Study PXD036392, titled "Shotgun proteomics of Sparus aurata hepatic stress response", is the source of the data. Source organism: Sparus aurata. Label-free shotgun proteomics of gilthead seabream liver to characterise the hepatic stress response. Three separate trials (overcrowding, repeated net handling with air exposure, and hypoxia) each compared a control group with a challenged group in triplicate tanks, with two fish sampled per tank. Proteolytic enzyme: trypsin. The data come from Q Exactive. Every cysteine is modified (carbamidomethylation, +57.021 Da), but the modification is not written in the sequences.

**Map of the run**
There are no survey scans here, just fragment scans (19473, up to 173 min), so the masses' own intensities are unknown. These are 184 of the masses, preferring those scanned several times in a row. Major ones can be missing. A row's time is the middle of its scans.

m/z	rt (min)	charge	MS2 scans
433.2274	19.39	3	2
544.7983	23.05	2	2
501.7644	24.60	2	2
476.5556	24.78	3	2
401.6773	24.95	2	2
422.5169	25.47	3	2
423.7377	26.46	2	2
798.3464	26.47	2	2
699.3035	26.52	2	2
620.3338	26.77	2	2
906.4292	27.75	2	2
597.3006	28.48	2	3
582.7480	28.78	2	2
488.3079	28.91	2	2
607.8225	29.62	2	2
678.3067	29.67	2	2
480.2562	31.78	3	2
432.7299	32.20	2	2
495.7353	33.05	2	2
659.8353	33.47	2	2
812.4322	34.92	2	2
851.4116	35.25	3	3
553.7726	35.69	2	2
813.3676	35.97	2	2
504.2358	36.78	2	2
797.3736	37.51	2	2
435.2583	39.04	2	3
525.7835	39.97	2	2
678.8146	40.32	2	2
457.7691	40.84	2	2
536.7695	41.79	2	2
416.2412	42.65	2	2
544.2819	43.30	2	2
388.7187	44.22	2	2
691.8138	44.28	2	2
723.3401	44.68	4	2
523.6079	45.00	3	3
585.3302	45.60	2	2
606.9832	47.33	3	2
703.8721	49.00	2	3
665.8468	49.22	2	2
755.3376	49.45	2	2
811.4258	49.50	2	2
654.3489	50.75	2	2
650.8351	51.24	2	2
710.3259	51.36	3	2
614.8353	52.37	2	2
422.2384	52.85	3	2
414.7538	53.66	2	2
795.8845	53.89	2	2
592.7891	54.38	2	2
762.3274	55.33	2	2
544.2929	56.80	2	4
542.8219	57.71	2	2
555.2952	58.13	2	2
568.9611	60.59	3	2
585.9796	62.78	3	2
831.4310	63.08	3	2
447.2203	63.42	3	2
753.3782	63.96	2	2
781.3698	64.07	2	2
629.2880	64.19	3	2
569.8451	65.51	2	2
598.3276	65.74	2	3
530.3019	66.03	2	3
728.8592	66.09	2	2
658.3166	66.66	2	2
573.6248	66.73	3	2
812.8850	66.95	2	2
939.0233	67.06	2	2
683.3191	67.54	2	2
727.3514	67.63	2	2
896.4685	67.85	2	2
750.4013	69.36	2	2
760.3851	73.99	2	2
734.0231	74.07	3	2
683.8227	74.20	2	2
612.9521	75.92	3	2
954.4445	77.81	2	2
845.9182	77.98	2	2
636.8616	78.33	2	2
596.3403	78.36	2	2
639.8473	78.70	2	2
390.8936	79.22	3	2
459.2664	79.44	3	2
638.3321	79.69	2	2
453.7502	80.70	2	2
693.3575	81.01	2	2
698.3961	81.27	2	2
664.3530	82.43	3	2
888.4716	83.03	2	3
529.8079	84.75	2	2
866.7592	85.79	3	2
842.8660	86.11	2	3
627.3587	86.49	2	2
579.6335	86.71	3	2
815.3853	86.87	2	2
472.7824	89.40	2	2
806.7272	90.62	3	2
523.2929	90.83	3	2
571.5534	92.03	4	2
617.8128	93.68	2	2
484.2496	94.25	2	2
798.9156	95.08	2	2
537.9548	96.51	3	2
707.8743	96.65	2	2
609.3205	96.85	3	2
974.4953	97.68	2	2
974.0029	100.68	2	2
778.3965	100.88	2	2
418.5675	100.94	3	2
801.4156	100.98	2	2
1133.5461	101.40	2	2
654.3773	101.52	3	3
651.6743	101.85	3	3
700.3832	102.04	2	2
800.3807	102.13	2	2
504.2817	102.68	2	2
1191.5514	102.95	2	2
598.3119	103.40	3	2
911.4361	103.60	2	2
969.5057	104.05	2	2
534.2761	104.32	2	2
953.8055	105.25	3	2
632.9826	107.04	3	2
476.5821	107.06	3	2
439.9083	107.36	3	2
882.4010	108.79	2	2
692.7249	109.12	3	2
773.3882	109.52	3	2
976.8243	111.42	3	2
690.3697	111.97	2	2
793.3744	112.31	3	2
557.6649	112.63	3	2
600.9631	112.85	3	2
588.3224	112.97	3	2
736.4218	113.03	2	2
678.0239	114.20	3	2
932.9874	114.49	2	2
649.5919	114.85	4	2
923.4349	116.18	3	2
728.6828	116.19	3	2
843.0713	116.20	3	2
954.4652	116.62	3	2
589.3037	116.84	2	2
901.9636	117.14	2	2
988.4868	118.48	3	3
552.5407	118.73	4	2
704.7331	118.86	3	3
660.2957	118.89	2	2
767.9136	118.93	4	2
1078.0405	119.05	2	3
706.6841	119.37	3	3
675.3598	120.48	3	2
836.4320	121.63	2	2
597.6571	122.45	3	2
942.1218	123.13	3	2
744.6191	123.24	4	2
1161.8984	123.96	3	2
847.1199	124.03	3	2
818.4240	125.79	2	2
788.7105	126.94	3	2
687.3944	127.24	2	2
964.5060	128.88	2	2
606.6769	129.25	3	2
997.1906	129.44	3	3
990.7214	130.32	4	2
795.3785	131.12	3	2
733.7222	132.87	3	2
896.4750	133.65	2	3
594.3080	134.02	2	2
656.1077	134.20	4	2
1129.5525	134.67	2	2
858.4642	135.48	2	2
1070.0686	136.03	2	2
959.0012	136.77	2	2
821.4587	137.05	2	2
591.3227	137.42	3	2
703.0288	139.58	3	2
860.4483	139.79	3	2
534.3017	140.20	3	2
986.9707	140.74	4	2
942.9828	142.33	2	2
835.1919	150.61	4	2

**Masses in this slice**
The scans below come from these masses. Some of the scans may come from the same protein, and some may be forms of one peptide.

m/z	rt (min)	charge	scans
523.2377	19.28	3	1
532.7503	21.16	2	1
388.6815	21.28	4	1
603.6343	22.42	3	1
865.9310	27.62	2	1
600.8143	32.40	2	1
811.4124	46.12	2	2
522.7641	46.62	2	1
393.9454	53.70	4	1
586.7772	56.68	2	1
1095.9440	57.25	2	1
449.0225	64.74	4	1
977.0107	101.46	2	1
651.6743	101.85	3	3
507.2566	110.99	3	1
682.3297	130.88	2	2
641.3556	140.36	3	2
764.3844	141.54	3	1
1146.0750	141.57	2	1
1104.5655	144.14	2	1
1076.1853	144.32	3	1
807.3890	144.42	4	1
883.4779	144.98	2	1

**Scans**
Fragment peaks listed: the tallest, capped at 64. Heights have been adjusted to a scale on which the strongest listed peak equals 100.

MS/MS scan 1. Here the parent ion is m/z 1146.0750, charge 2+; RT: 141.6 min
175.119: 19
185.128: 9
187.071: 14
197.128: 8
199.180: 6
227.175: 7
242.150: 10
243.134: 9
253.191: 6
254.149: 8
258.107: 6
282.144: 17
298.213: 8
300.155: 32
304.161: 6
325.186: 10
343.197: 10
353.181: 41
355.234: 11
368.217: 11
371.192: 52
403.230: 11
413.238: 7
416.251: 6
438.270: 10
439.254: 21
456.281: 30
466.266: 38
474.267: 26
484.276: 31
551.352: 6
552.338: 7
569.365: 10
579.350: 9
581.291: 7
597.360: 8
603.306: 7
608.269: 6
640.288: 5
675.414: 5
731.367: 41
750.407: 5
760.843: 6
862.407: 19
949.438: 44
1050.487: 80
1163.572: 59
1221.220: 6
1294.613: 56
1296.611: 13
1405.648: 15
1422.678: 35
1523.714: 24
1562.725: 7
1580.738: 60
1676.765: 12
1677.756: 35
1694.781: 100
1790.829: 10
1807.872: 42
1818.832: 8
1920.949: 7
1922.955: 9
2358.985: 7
Potential peptides:
- EGLALINGTQMITSMGAEAVER 0.99
Source protein: Histidine ammonia-lyase (HAL, A0A671U271)
Fragment annotation:
175.119,y1
304.161,y2
403.230,y3
474.267,y4
603.306,y5
731.367,y7
862.407,y8
949.438,y9
1050.487,y10
1163.572,y11
1294.613,y12
1422.678,y13
1523.714,y14
1580.738,y15
1694.781,y16
1807.872,y17
1920.949,y18
187.071,b2
300.155,b3
371.192,b4
484.276,b5
597.360,b6
1405.648,y13-NH3
1562.725,y15-H2O
1676.765,y16-H2O
1677.756,y16-NH3
1790.829,y17-NH3
282.144,b3-H2O
353.181,b4-H2O
466.266,b5-H2O
579.350,b6-H2O
750.407,b8-H2O
343.197,a4
456.281,a5
569.365,a6
185.128,int. LA
199.180,int. LI-CO
227.175,int. LI
242.150,int. GLA
258.107,int. GAE
298.213,int. LAL
355.234,int. GLAL

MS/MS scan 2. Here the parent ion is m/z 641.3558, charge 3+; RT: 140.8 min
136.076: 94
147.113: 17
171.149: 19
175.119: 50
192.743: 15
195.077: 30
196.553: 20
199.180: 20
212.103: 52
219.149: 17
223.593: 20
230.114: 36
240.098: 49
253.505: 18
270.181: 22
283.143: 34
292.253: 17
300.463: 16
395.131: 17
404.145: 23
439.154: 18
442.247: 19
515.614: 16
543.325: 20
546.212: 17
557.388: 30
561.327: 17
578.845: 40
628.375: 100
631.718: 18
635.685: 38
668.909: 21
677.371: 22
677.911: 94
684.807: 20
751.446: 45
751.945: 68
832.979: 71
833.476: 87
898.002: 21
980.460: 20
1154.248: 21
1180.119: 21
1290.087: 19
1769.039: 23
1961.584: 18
Potential peptides:
- QEYFVVAATLQDIIRR 0.99
Source protein: Alpha-1,4 glucan phosphorylase (PYGL, A0A671WEA0)
Fragment annotation:
175.119,y1
557.388,y4
543.325,y9++
578.845,y10++
628.375,y11++
677.911,y12++
751.446,y13++
832.979,y14++
668.909,y12-H2O++
240.098,b2-H2O
404.145,b3-NH3
230.114,a2
635.685,parent-NH3+++
270.181,int. VVA
136.076,Imm-Y
751.945,y13++ iso1
833.476,y14++ iso1

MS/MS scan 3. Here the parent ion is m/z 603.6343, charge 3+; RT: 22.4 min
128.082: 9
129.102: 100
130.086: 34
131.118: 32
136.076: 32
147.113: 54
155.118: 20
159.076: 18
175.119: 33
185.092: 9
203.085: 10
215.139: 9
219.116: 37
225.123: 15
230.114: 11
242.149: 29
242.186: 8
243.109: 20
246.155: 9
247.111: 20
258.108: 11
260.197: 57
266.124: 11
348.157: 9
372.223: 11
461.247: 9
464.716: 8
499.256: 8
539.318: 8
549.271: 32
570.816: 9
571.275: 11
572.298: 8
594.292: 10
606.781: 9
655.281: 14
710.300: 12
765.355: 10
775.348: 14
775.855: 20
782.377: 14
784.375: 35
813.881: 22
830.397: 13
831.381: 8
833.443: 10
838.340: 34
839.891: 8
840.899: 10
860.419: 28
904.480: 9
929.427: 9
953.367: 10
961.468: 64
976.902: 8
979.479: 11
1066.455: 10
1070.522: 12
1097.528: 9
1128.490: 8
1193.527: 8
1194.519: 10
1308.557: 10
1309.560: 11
Potential peptides:
- LQNQLDHRAENDDLK 0.90
Source protein: Calcium release-activated calcium channel protein 1 (ORAI1, A0A671US03)
Fragment annotation:
147.113,y1
260.197,y2
1097.528,y9
549.271,y9++
606.781,y10++
784.375,y13++
242.149,b2
775.348,b13++
129.102,y1-H2O
130.086,y1-NH3
242.186,y2-H2O
775.855,y13-NH3++
839.891,y14-NH3++
225.123,b2-NH3
594.292,b10-H2O++

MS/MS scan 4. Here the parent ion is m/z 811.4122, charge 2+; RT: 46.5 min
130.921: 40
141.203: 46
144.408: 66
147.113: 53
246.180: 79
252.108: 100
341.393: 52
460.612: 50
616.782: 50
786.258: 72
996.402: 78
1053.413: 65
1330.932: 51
Potential peptides:
- HNEETGDNVGPLIVK 0.90
Source protein: Zgc:110843 (CISD1, A0A671YGE4)
Fragment annotation:
147.113,y1
246.180,y2
252.108,b2
996.402,b9
1053.413,b10

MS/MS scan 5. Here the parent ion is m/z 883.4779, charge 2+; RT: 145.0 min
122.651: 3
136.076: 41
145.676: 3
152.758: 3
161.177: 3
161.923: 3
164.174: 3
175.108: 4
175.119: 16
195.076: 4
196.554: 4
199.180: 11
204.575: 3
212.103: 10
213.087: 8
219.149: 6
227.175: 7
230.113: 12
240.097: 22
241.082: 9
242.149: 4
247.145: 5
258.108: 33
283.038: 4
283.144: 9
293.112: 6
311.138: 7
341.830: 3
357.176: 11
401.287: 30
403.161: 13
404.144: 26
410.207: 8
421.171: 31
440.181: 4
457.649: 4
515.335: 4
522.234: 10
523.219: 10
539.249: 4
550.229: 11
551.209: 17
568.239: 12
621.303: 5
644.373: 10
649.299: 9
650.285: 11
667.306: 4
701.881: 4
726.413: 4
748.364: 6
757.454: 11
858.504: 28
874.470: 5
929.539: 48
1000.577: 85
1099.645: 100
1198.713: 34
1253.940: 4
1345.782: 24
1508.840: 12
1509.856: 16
Potential peptides:
- QEYFVVAATLQDIIR 0.99
Source protein: Alpha-1,4 glucan phosphorylase (PYGL, A0A671WEA0)
Fragment annotation:
175.119,y1
401.287,y3
644.373,y5
757.454,y6
858.504,y7
929.539,y8
1000.577,y9
1099.645,y10
1198.713,y11
1345.782,y12
1508.840,y13
258.108,b2
421.171,b3
568.239,b4
667.306,b5
240.097,b2-H2O
241.082,b2-NH3
403.161,b3-H2O
404.144,b3-NH3
550.229,b4-H2O
551.209,b4-NH3
649.299,b5-H2O
650.285,b5-NH3
748.364,b6-H2O
230.113,a2
874.470,parent-H2O++
199.180,int. II-CO
219.149,int. FV-CO
227.175,int. II
242.149,int. LQ
247.145,int. FV
283.144,int. YF-CO
293.112,int. EY
311.138,int. YF
357.176,int. LQD
410.207,int. YFV
440.181,int. EYF
539.249,int. EYFV
136.076,Imm-Y
1509.856,y13 iso1

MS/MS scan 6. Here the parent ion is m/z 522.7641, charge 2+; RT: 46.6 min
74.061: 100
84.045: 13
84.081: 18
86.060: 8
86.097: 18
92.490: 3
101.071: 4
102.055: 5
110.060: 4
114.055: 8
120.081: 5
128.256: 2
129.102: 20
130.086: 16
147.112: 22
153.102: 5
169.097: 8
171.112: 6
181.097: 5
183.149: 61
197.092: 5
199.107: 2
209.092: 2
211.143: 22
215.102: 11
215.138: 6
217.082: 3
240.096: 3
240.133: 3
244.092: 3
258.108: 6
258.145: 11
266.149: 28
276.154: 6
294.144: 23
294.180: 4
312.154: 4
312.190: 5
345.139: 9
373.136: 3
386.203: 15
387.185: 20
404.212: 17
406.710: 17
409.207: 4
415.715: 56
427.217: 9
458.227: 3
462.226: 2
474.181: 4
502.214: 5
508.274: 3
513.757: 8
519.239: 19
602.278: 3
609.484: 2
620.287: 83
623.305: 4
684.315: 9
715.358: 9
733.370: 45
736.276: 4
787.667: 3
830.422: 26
Potential peptides:
- (+42.01)-ATPLTDQEK 0.99
Source protein: Alpha-1,4 glucan phosphorylase (PYGL, A0A671WEA0)
Fragment annotation:
147.112,y1
276.154,y2
404.212,y3
519.239,y4
620.287,y5
733.370,y6
830.422,y7
415.715,y7++
114.055,b1
215.102,b2
312.154,b3
129.102,y1-H2O
130.086,y1-NH3
258.145,y2-H2O
386.203,y3-H2O
387.185,y3-NH3
502.214,y4-NH3
602.278,y5-H2O
715.358,y6-H2O
406.710,y7-H2O++
197.092,b2-H2O
294.144,b3-H2O
508.274,b5-H2O
623.305,b6-H2O
86.060,a1
513.757,parent-H2O++
171.112,int. TP-CO
181.097,int. TP-H2O
183.149,int. PL-CO
199.107,int. TP
211.143,int. PL
215.138,int. LT
217.082,int. TD
240.096,int. QE-H2O
244.092,int. DQ
258.108,int. QE
294.180,int. TPL-H2O
312.190,int. TPL
345.139,int. TDQ
373.136,int. DQE
427.217,int. PLTD
458.227,int. LTDQ
474.181,int. TDQE
684.315,int. PLTDQE
74.061,Imm-T
84.045,Imm-E-H2O
84.081,Imm-K-NH3
86.097,Imm-L/I
101.071,Imm-Q
102.055,Imm-E

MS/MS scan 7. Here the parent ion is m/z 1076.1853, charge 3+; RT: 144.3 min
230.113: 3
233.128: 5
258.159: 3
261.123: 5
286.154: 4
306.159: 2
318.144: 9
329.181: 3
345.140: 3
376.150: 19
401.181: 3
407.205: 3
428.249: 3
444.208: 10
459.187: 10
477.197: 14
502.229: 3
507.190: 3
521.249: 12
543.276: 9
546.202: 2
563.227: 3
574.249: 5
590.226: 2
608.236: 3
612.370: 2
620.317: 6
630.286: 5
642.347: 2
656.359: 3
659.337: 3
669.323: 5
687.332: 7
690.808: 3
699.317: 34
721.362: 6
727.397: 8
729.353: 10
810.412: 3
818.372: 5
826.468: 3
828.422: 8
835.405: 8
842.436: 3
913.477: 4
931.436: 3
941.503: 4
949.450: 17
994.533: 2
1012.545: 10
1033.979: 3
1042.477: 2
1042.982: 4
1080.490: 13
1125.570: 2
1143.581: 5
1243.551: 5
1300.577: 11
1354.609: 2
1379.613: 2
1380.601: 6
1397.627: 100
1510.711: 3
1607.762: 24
Potential peptides:
- WVDTQVVLAMPYDTPIPGYMNNTVNTMR 0.99
Source protein: Alpha-1,4 glucan phosphorylase (PYGL, A0A671WEA0)
Fragment annotation:
306.159,y2
407.205,y3
521.249,y4
620.317,y5
721.362,y6
835.405,y7
949.450,y8
1080.490,y9
1243.551,y10
1300.577,y11
1397.627,y12
699.317,y12++
1510.711,y13
1607.762,y14
1042.477,y18++
286.154,b2
401.181,b3
502.229,b4
630.286,b5
729.353,b6
828.422,b7
941.503,b8
1012.545,b9
1143.581,b10
931.436,y8-H2O
1379.613,y12-H2O
1380.601,y12-NH3
690.808,y12-NH3++
810.412,b7-H2O
994.533,b9-H2O
1125.570,b10-H2O
258.159,a2
230.113,int. TQ
233.128,int. PY-CO
261.123,int. PY
318.144,int. PGY
329.181,int. TQV
345.140,int. DTQ
376.150,int. PYD
428.249,int. TQVV
444.208,int. VDTQ
477.197,int. PYDT
507.190,int. MPYD
563.227,int. PGYMN
574.249,int. PYDTP
687.332,int. PYDTPI
1042.982,y18++ iso1

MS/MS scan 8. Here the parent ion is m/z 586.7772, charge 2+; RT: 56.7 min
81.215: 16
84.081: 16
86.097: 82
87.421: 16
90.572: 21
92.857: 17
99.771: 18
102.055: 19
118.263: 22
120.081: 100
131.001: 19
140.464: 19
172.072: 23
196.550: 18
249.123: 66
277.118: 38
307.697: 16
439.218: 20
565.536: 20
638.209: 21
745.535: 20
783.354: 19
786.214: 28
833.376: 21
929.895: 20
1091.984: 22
Potential peptides:
- FELSGEAYEK 0.90
Source protein: Tubulin folding cofactor B (TBCB, A0A671VWR8)
Fragment annotation:
439.218,y3
783.354,y7
277.118,b2
249.123,a2
84.081,Imm-K-NH3
86.097,Imm-L/I
102.055,Imm-E
120.081,Imm-F

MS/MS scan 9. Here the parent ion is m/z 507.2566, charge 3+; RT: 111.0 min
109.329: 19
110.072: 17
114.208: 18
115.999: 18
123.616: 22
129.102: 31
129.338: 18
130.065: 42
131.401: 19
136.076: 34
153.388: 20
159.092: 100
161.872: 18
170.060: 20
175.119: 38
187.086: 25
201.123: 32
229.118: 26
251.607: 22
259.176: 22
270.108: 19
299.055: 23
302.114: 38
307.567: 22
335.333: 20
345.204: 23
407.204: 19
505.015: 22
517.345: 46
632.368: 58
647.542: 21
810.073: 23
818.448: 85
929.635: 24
Potential peptides:
- LDWDTAWDLTKR 0.90
Source protein: Alpha-1,4 glucan phosphorylase (PYGL, A0A671WEA0)
Fragment annotation:
175.119,y1
517.345,y4
259.176,y4++
632.368,y5
818.448,y6
229.118,b2
201.123,a2
302.114,int. DW
159.092,Imm-W

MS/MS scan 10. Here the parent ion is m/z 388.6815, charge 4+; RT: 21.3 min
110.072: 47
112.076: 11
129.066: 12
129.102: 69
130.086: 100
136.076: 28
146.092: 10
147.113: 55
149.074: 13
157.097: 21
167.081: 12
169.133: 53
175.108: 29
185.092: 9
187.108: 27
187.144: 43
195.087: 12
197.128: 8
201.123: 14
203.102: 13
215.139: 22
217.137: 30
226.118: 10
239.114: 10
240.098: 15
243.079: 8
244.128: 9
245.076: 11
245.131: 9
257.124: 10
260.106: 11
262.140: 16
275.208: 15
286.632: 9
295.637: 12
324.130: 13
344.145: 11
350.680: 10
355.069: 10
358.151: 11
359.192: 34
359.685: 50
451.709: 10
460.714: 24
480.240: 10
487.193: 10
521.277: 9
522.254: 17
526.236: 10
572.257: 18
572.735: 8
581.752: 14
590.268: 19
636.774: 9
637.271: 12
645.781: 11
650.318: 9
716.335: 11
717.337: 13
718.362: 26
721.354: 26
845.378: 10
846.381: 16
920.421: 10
Potential peptides:
- IMQQMSDHRYDK 0.99
Source protein: Dimethylarginine dimethylaminohydrolase 1 (DDAH1, A0A671Y2H0)
Fragment annotation:
147.113,y1
262.140,y2
718.362,y5
359.685,y5++
920.421,y7
460.714,y7++
526.236,y8++
590.268,y9++
295.637,y9++++
245.131,b2
129.102,y1-H2O
130.086,y1-NH3
244.128,y2-H2O
350.680,y5-H2O++
451.709,y7-H2O++
581.752,y9-NH3++
637.271,b10-NH3++
217.137,a2
257.124,int. QQ
260.106,int. MQ
572.257,int. DHRY
110.072,Imm-H
136.076,Imm-Y
Probable co-eluting peptide: TTLEGHYPDK, 3+, precursor 387.52. Ions: b2 203.102, y3 359.192, y4 522.254, y6 716.335, y7 845.378

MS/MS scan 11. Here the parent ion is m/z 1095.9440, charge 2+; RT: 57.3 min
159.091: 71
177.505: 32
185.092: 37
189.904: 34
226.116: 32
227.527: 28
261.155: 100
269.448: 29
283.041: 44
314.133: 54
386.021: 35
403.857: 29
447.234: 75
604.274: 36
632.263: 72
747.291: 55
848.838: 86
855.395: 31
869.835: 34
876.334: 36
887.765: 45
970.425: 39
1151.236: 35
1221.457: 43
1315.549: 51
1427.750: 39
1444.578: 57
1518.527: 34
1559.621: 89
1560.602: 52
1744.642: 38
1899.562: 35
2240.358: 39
Potential peptides:
- TTEYHDETEDDSSSFWNK 0.90
Source protein: C-type lectin domain family 10 member A (CLEC10A, A0A0E3EKP6)
Fragment annotation:
261.155,y2
447.234,y3
855.395,y7
970.425,y8
1315.549,y11
1444.578,y12
1559.621,y13
848.838,y14++
632.263,b5
747.291,b6
876.334,b7
1221.457,b10
1744.642,b15
185.092,b2-H2O
314.133,b3-H2O
604.274,a5
159.091,Imm-W

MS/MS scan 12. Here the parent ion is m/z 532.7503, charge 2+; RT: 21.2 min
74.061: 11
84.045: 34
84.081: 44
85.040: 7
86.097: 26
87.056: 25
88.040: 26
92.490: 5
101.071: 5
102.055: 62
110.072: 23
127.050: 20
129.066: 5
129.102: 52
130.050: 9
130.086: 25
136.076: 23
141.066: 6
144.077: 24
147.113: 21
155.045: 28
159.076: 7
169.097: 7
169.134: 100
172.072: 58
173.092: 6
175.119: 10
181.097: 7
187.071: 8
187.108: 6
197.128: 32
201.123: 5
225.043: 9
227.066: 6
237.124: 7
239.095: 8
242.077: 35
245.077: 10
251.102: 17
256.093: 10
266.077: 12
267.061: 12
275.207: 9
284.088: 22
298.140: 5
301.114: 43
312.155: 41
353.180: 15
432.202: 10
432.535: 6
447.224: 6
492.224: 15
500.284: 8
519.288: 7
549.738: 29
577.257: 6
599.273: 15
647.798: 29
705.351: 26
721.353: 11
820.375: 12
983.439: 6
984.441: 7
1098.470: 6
Potential peptides:
- EDVAEMDKK 0.65
Source protein: Alpha-1,4 glucan phosphorylase (PYGL, A0A671WEA0), if the peptide is right
Fragment annotation:
147.113,y1
275.207,y2
721.353,y6
245.077,b2
129.102,y1-H2O
130.086,y1-NH3
227.066,b2-H2O
102.055,a1
84.045,Imm-E-H2O
84.081,Imm-K-NH3
88.040,Imm-D

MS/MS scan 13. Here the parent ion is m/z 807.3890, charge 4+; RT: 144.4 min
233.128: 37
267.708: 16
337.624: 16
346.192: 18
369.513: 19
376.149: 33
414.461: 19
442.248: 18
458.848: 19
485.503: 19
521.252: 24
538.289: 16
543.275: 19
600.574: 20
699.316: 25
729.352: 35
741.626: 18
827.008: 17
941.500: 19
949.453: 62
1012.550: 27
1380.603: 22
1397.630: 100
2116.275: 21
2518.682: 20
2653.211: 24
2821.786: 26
The same neutral mass as scan 7, in a different charge state and at about the same time. The peaks in common include that scan's b6, b8, b9, y4, y8, y12 and y12++.
Potential peptides:
- WVDTQVVLAMPYDTPIPGYMNNTVNTMR 0.60
Source protein: Alpha-1,4 glucan phosphorylase (PYGL, A0A671WEA0), if the peptide is right
Fragment annotation:
521.252,y4
949.453,y8
1397.630,y12
699.316,y12++
729.352,b6
941.500,b8
1012.550,b9
1380.603,y12-NH3
376.149,int. PYD

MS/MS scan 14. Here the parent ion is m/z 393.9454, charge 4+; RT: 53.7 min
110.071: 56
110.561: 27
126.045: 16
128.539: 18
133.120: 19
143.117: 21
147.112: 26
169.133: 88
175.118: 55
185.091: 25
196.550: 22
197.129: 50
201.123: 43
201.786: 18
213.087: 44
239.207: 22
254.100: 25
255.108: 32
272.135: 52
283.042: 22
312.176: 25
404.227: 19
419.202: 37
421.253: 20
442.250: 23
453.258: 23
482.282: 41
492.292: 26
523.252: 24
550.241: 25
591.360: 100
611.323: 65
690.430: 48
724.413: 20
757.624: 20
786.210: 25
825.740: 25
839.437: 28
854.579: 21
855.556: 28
Potential peptides:
- DRFMSPDIEAVHR 0.99
Source protein: Histidine ammonia-lyase (HAL, A0A671U271)
Fragment annotation:
175.118,y1
312.176,y2
482.282,y4
611.323,y5
724.413,y6
839.437,y7
272.135,b2
419.202,b3
550.241,b4
255.108,b2-NH3
110.071,Imm-H

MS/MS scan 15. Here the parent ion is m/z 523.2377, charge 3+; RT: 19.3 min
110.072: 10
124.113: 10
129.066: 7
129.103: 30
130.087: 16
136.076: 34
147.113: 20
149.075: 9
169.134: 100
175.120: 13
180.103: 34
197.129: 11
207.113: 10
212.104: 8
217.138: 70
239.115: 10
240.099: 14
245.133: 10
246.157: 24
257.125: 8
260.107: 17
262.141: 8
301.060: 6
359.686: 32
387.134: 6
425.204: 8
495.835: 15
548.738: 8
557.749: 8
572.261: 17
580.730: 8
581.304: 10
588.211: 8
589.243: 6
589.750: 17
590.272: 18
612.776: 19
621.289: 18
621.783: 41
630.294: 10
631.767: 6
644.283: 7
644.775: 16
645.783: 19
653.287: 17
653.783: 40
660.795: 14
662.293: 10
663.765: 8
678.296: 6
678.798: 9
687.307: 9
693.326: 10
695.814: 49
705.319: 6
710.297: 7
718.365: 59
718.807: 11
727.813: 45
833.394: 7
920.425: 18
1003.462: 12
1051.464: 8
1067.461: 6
Compared with scan 10, this peptide measures about 15.99 Da heavier. Recurring here: that scan's b2, y1, y2, y5, y5++ and y7.
Potential peptides:
- IMQQM(+15.99)SDHRYDK 0.99
Source protein: Dimethylarginine dimethylaminohydrolase 1 (DDAH1, A0A671Y2H0)
Fragment annotation:
147.113,y1
262.141,y2
425.204,y3
581.304,y4
718.365,y5
359.686,y5++
833.394,y6
920.425,y7
1067.461,y8
662.293,y10++
727.813,y11++
245.133,b2
572.261,b9++
653.783,b10++
129.103,y1-H2O
130.087,y1-NH3
1003.462,y8-CH4SO
589.750,y9-NH3++
630.294,y10-CH4SO++
653.287,y10-H2O++
695.814,y11-CH4SO++
718.807,y11-H2O++
217.138,a2
257.125,int. QQ
260.107,int. MQ
110.072,Imm-H
136.076,Imm-Y

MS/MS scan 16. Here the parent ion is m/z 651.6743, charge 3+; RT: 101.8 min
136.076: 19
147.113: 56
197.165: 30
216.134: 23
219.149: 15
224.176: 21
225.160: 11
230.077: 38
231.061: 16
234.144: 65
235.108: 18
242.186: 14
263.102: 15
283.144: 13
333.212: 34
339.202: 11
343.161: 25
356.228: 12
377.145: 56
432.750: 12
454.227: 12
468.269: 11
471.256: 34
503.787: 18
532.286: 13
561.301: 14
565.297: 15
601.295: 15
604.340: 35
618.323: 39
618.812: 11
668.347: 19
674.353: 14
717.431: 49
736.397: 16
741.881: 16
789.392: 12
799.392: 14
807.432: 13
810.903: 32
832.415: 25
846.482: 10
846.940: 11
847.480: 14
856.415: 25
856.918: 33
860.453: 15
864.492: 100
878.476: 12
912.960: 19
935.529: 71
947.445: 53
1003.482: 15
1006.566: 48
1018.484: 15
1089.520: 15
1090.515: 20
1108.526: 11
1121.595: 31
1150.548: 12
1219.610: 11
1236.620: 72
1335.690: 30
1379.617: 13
Potential peptides:
- KLNDFVDDAAFIRDVSK 0.99
Source protein: Alpha-1,4 glucan phosphorylase (PYGL, A0A671WEA0)
Fragment annotation:
147.113,y1
234.144,y2
333.212,y3
604.340,y5
717.431,y6
864.492,y7
432.750,y7++
935.529,y8
468.269,y8++
1006.566,y9
503.787,y9++
1121.595,y10
561.301,y10++
1236.620,y11
618.812,y11++
1335.690,y12
668.347,y12++
741.881,y13++
799.392,y14++
856.415,y15++
912.960,y16++
242.186,b2
356.228,b3
471.256,b4
618.323,b5
832.415,b7
947.445,b8
1018.484,b9
1089.520,b10
810.903,b14++
216.134,y2-H2O
846.482,y7-H2O
224.176,b2-H2O
225.160,b2-NH3
339.202,b3-NH3
454.227,b4-NH3
601.295,b5-NH3
230.077,int. ND
231.061,int. DD
235.108,int. DF-CO
263.102,int. DF
343.161,int. LND
377.145,int. NDF
532.286,int. FIRD
856.918,y15++ iso1
1090.515,b10 iso1

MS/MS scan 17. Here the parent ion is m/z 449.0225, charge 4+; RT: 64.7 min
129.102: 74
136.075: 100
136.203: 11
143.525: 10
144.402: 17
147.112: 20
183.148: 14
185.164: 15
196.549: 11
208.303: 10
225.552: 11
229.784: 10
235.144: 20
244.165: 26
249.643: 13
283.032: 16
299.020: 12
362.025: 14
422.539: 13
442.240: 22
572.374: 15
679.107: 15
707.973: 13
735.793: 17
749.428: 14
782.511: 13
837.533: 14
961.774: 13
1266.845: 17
Potential peptides:
- YVLEAHGLKPISLKPK 0.90
Source protein: Histidine ammonia-lyase (HAL, A0A671U271)
Fragment annotation:
147.112,y1
244.165,y2
572.374,y5
782.511,y7
442.240,b8++
129.102,y1-H2O
235.144,a2
136.075,Imm-Y

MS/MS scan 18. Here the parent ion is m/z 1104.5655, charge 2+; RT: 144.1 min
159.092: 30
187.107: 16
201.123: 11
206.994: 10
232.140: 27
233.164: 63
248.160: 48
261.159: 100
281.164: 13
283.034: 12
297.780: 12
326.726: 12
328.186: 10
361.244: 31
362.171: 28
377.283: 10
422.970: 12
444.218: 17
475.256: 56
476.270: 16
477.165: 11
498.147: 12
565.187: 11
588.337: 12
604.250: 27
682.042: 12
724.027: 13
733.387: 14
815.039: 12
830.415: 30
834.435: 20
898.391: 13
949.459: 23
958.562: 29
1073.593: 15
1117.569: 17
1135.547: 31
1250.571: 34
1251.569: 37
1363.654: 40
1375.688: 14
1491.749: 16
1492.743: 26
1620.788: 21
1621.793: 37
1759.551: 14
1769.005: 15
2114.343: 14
Potential peptides:
- IFVDIEKLDWDTAWDLTK 0.99
Source protein: Alpha-1,4 glucan phosphorylase (PYGL, A0A671WEA0)
Fragment annotation:
248.160,y2
361.244,y3
476.270,y4
733.387,y6
834.435,y7
949.459,y8
1135.547,y9
1250.571,y10
1363.654,y11
1491.749,y12
1620.788,y13
261.159,b2
475.256,b4
588.337,b5
958.562,b8
1073.593,b9
233.164,a2
328.186,int. VDI
362.171,int. FVD
159.092,Imm-W
1251.569,y10 iso1
1492.743,y12 iso1
1621.793,y13 iso1

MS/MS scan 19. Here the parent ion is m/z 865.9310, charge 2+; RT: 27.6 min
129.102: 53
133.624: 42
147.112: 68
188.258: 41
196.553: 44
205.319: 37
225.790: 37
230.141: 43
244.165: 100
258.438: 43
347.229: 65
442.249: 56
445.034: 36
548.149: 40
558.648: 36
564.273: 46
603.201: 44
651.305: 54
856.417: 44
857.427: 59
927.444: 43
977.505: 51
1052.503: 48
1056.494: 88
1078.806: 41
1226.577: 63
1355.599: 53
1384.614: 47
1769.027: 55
Potential peptides:
- LEEERQAAEQAETVK 0.90
Source protein: Probable ATP-dependent RNA helicase DDX46 (DDX46, A0A671Y5G7)
Fragment annotation:
147.112,y1
347.229,y3
856.417,b7
927.444,b8
1056.494,b9
1384.614,b12
129.102,y1-H2O
857.427,parent-NH3++

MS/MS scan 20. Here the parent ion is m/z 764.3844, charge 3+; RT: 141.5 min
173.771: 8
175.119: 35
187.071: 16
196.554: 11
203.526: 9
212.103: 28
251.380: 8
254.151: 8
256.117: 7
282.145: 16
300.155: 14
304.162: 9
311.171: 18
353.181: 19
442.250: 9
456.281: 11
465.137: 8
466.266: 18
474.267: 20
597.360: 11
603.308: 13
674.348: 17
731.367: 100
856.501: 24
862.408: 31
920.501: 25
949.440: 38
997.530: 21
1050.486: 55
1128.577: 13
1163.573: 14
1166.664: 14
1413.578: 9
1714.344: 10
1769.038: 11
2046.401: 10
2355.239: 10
Same neutral mass as scan 1, at another charge and at about the same time. Shared peaks include scan 1's y2, y4, y5, y7, y8, y9, y10 and y11.
Potential peptides:
- EGLALINGTQMITSMGAEAVER 0.99
Source protein: Histidine ammonia-lyase (HAL, A0A671U271)
Fragment annotation:
175.119,y1
304.162,y2
474.267,y4
603.308,y5
674.348,y6
731.367,y7
862.408,y8
949.440,y9
1050.486,y10
1163.573,y11
187.071,b2
300.155,b3
597.360,b6
997.530,b10
1128.577,b11
282.145,b3-H2O
353.181,b4-H2O
466.266,b5-H2O

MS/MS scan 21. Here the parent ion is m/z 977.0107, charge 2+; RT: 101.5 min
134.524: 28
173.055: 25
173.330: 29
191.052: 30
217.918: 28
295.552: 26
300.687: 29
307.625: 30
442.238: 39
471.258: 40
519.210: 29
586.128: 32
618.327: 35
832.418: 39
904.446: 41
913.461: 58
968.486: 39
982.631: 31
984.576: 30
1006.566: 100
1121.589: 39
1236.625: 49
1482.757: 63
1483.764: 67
Same neutral mass as scan 16, at another charge and at about the same time. The peaks in common include that scan's b4, b5, b7, y9, y10 and y11.
Potential peptides:
- KLNDFVDDAAFIRDVSK 0.90
Source protein: Alpha-1,4 glucan phosphorylase (PYGL, A0A671WEA0)
Fragment annotation:
1006.566,y9
1121.589,y10
1236.625,y11
1482.757,y13
471.258,b4
618.327,b5
832.418,b7
904.446,y16-NH3++
968.486,parent-NH3++
1483.764,y13 iso1

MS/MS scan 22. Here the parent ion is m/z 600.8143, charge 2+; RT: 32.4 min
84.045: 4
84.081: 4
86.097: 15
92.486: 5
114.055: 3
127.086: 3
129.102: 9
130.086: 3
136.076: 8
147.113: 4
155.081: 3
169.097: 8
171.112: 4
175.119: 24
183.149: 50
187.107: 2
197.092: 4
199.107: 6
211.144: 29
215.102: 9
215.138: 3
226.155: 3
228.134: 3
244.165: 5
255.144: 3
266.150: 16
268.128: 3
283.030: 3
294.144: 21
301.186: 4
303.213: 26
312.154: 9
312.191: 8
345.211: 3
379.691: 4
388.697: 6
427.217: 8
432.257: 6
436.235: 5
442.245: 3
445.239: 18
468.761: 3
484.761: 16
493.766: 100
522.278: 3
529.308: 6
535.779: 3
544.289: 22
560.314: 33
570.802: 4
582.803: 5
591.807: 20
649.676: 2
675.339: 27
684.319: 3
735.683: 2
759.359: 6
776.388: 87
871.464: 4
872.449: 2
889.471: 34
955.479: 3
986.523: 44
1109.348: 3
Compared with scan 6, this peptide measures about 156.10 Da heavier. Recurring here: that scan's b1, b2 and b3. Moved by the same mass: scan 6's y1 to 303.213 (y2 here), y2 to 432.257 (y3 here), y3 to 560.314 (y4 here), y4 to 675.339 (y5 here), y5 to 776.388 (y6 here).
Potential peptides:
- (+42.01)-ATPLTDQEKR 0.99
Source protein: Alpha-1,4 glucan phosphorylase (PYGL, A0A671WEA0)
Fragment annotation:
175.119,y1
303.213,y2
432.257,y3
560.314,y4
675.339,y5
776.388,y6
388.697,y6++
889.471,y7
445.239,y7++
986.523,y8
493.766,y8++
544.289,y9++
114.055,b1
215.102,b2
312.154,b3
759.359,y6-NH3
379.691,y6-H2O++
871.464,y7-H2O
872.449,y7-NH3
436.235,y7-H2O++
484.761,y8-H2O++
535.779,y9-NH3++
197.092,b2-H2O
294.144,b3-H2O
187.107,a2
591.807,parent-H2O++
171.112,int. TP-CO
183.149,int. PL-CO
199.107,int. TP
211.144,int. PL
215.138,int. LT
312.191,int. TPL
427.217,int. PLTD
684.319,int. PLTDQE
84.045,Imm-E-H2O
84.081,Imm-K-NH3
86.097,Imm-L/I

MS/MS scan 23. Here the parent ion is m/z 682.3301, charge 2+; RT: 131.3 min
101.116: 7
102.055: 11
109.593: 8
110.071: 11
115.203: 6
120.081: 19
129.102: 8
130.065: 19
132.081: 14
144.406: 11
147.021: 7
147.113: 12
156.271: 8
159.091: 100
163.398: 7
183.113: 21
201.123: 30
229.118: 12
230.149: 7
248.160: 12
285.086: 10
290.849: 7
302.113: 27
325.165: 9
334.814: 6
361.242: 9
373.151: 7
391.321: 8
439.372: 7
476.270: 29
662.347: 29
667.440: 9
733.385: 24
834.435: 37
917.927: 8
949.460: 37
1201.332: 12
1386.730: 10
Compared with scan 9, this peptide measures about 156.10 Da lighter. Recurring here: scan 9's b2. Shifted by that mass: scan 9's y4 to 361.242 (y3 here), y5 to 476.270 (y4 here), y6 to 662.347 (y5 here).
Potential peptides:
- LDWDTAWDLTK 0.99
Source protein: Alpha-1,4 glucan phosphorylase (PYGL, A0A671WEA0)
Fragment annotation:
147.113,y1
248.160,y2
361.242,y3
476.270,y4
662.347,y5
733.385,y6
834.435,y7
949.460,y8
229.118,b2
129.102,y1-H2O
230.149,y2-H2O
201.123,a2
302.113,int. DW
373.151,int. AWD
159.091,Imm-W

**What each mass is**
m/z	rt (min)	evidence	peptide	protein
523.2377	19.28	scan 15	IMQQM(+15.99)SDHRYDK	DDAH1
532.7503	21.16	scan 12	EDVAEMDKK (uncertain)	PYGL, if the peptide is right
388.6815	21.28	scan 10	IMQQMSDHRYDK	DDAH1
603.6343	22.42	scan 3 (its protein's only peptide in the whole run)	LQNQLDHRAENDDLK	ORAI1 (rests on one peptide)
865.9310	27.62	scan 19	LEEERQAAEQAETVK	DDX46
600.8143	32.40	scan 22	(+42.01)-ATPLTDQEKR	PYGL
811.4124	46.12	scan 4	HNEETGDNVGPLIVK	CISD1
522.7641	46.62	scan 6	(+42.01)-ATPLTDQEK	PYGL
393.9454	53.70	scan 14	DRFMSPDIEAVHR	HAL
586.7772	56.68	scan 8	FELSGEAYEK	TBCB
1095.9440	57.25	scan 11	TTEYHDETEDDSSSFWNK	CLEC10A
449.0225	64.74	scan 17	YVLEAHGLKPISLKPK	HAL
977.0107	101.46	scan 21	KLNDFVDDAAFIRDVSK	PYGL
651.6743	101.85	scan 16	KLNDFVDDAAFIRDVSK	PYGL
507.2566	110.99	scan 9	LDWDTAWDLTKR	PYGL
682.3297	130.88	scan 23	LDWDTAWDLTK	PYGL
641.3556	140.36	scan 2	QEYFVVAATLQDIIRR	PYGL
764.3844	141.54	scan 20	EGLALINGTQMITSMGAEAVER	HAL
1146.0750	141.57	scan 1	EGLALINGTQMITSMGAEAVER	HAL
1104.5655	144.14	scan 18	IFVDIEKLDWDTAWDLTK	PYGL
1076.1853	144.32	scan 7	WVDTQVVLAMPYDTPIPGYMNNTVNTMR	PYGL
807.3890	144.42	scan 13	WVDTQVVLAMPYDTPIPGYMNNTVNTMR (uncertain)	PYGL, if the peptide is right
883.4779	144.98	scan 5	QEYFVVAATLQDIIR	PYGL

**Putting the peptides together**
- Scans 1, 14, 17 and 20: 3 peptides of Histidine ammonia-lyase (HAL, A0A671U271). These scans cover residues 315-352 and 623-635 of its 684 residues.
- Scans 2, 5, 6, 7, 9, 16, 18, 21, 22 and 23: 9 peptides of Alpha-1,4 glucan phosphorylase (PYGL, A0A671WEA0). These scans cover residues 2-11, 216-243, 296-311, 351-369 and 519-535 of its 853 residues. Scans 12 and 13 may belong here too.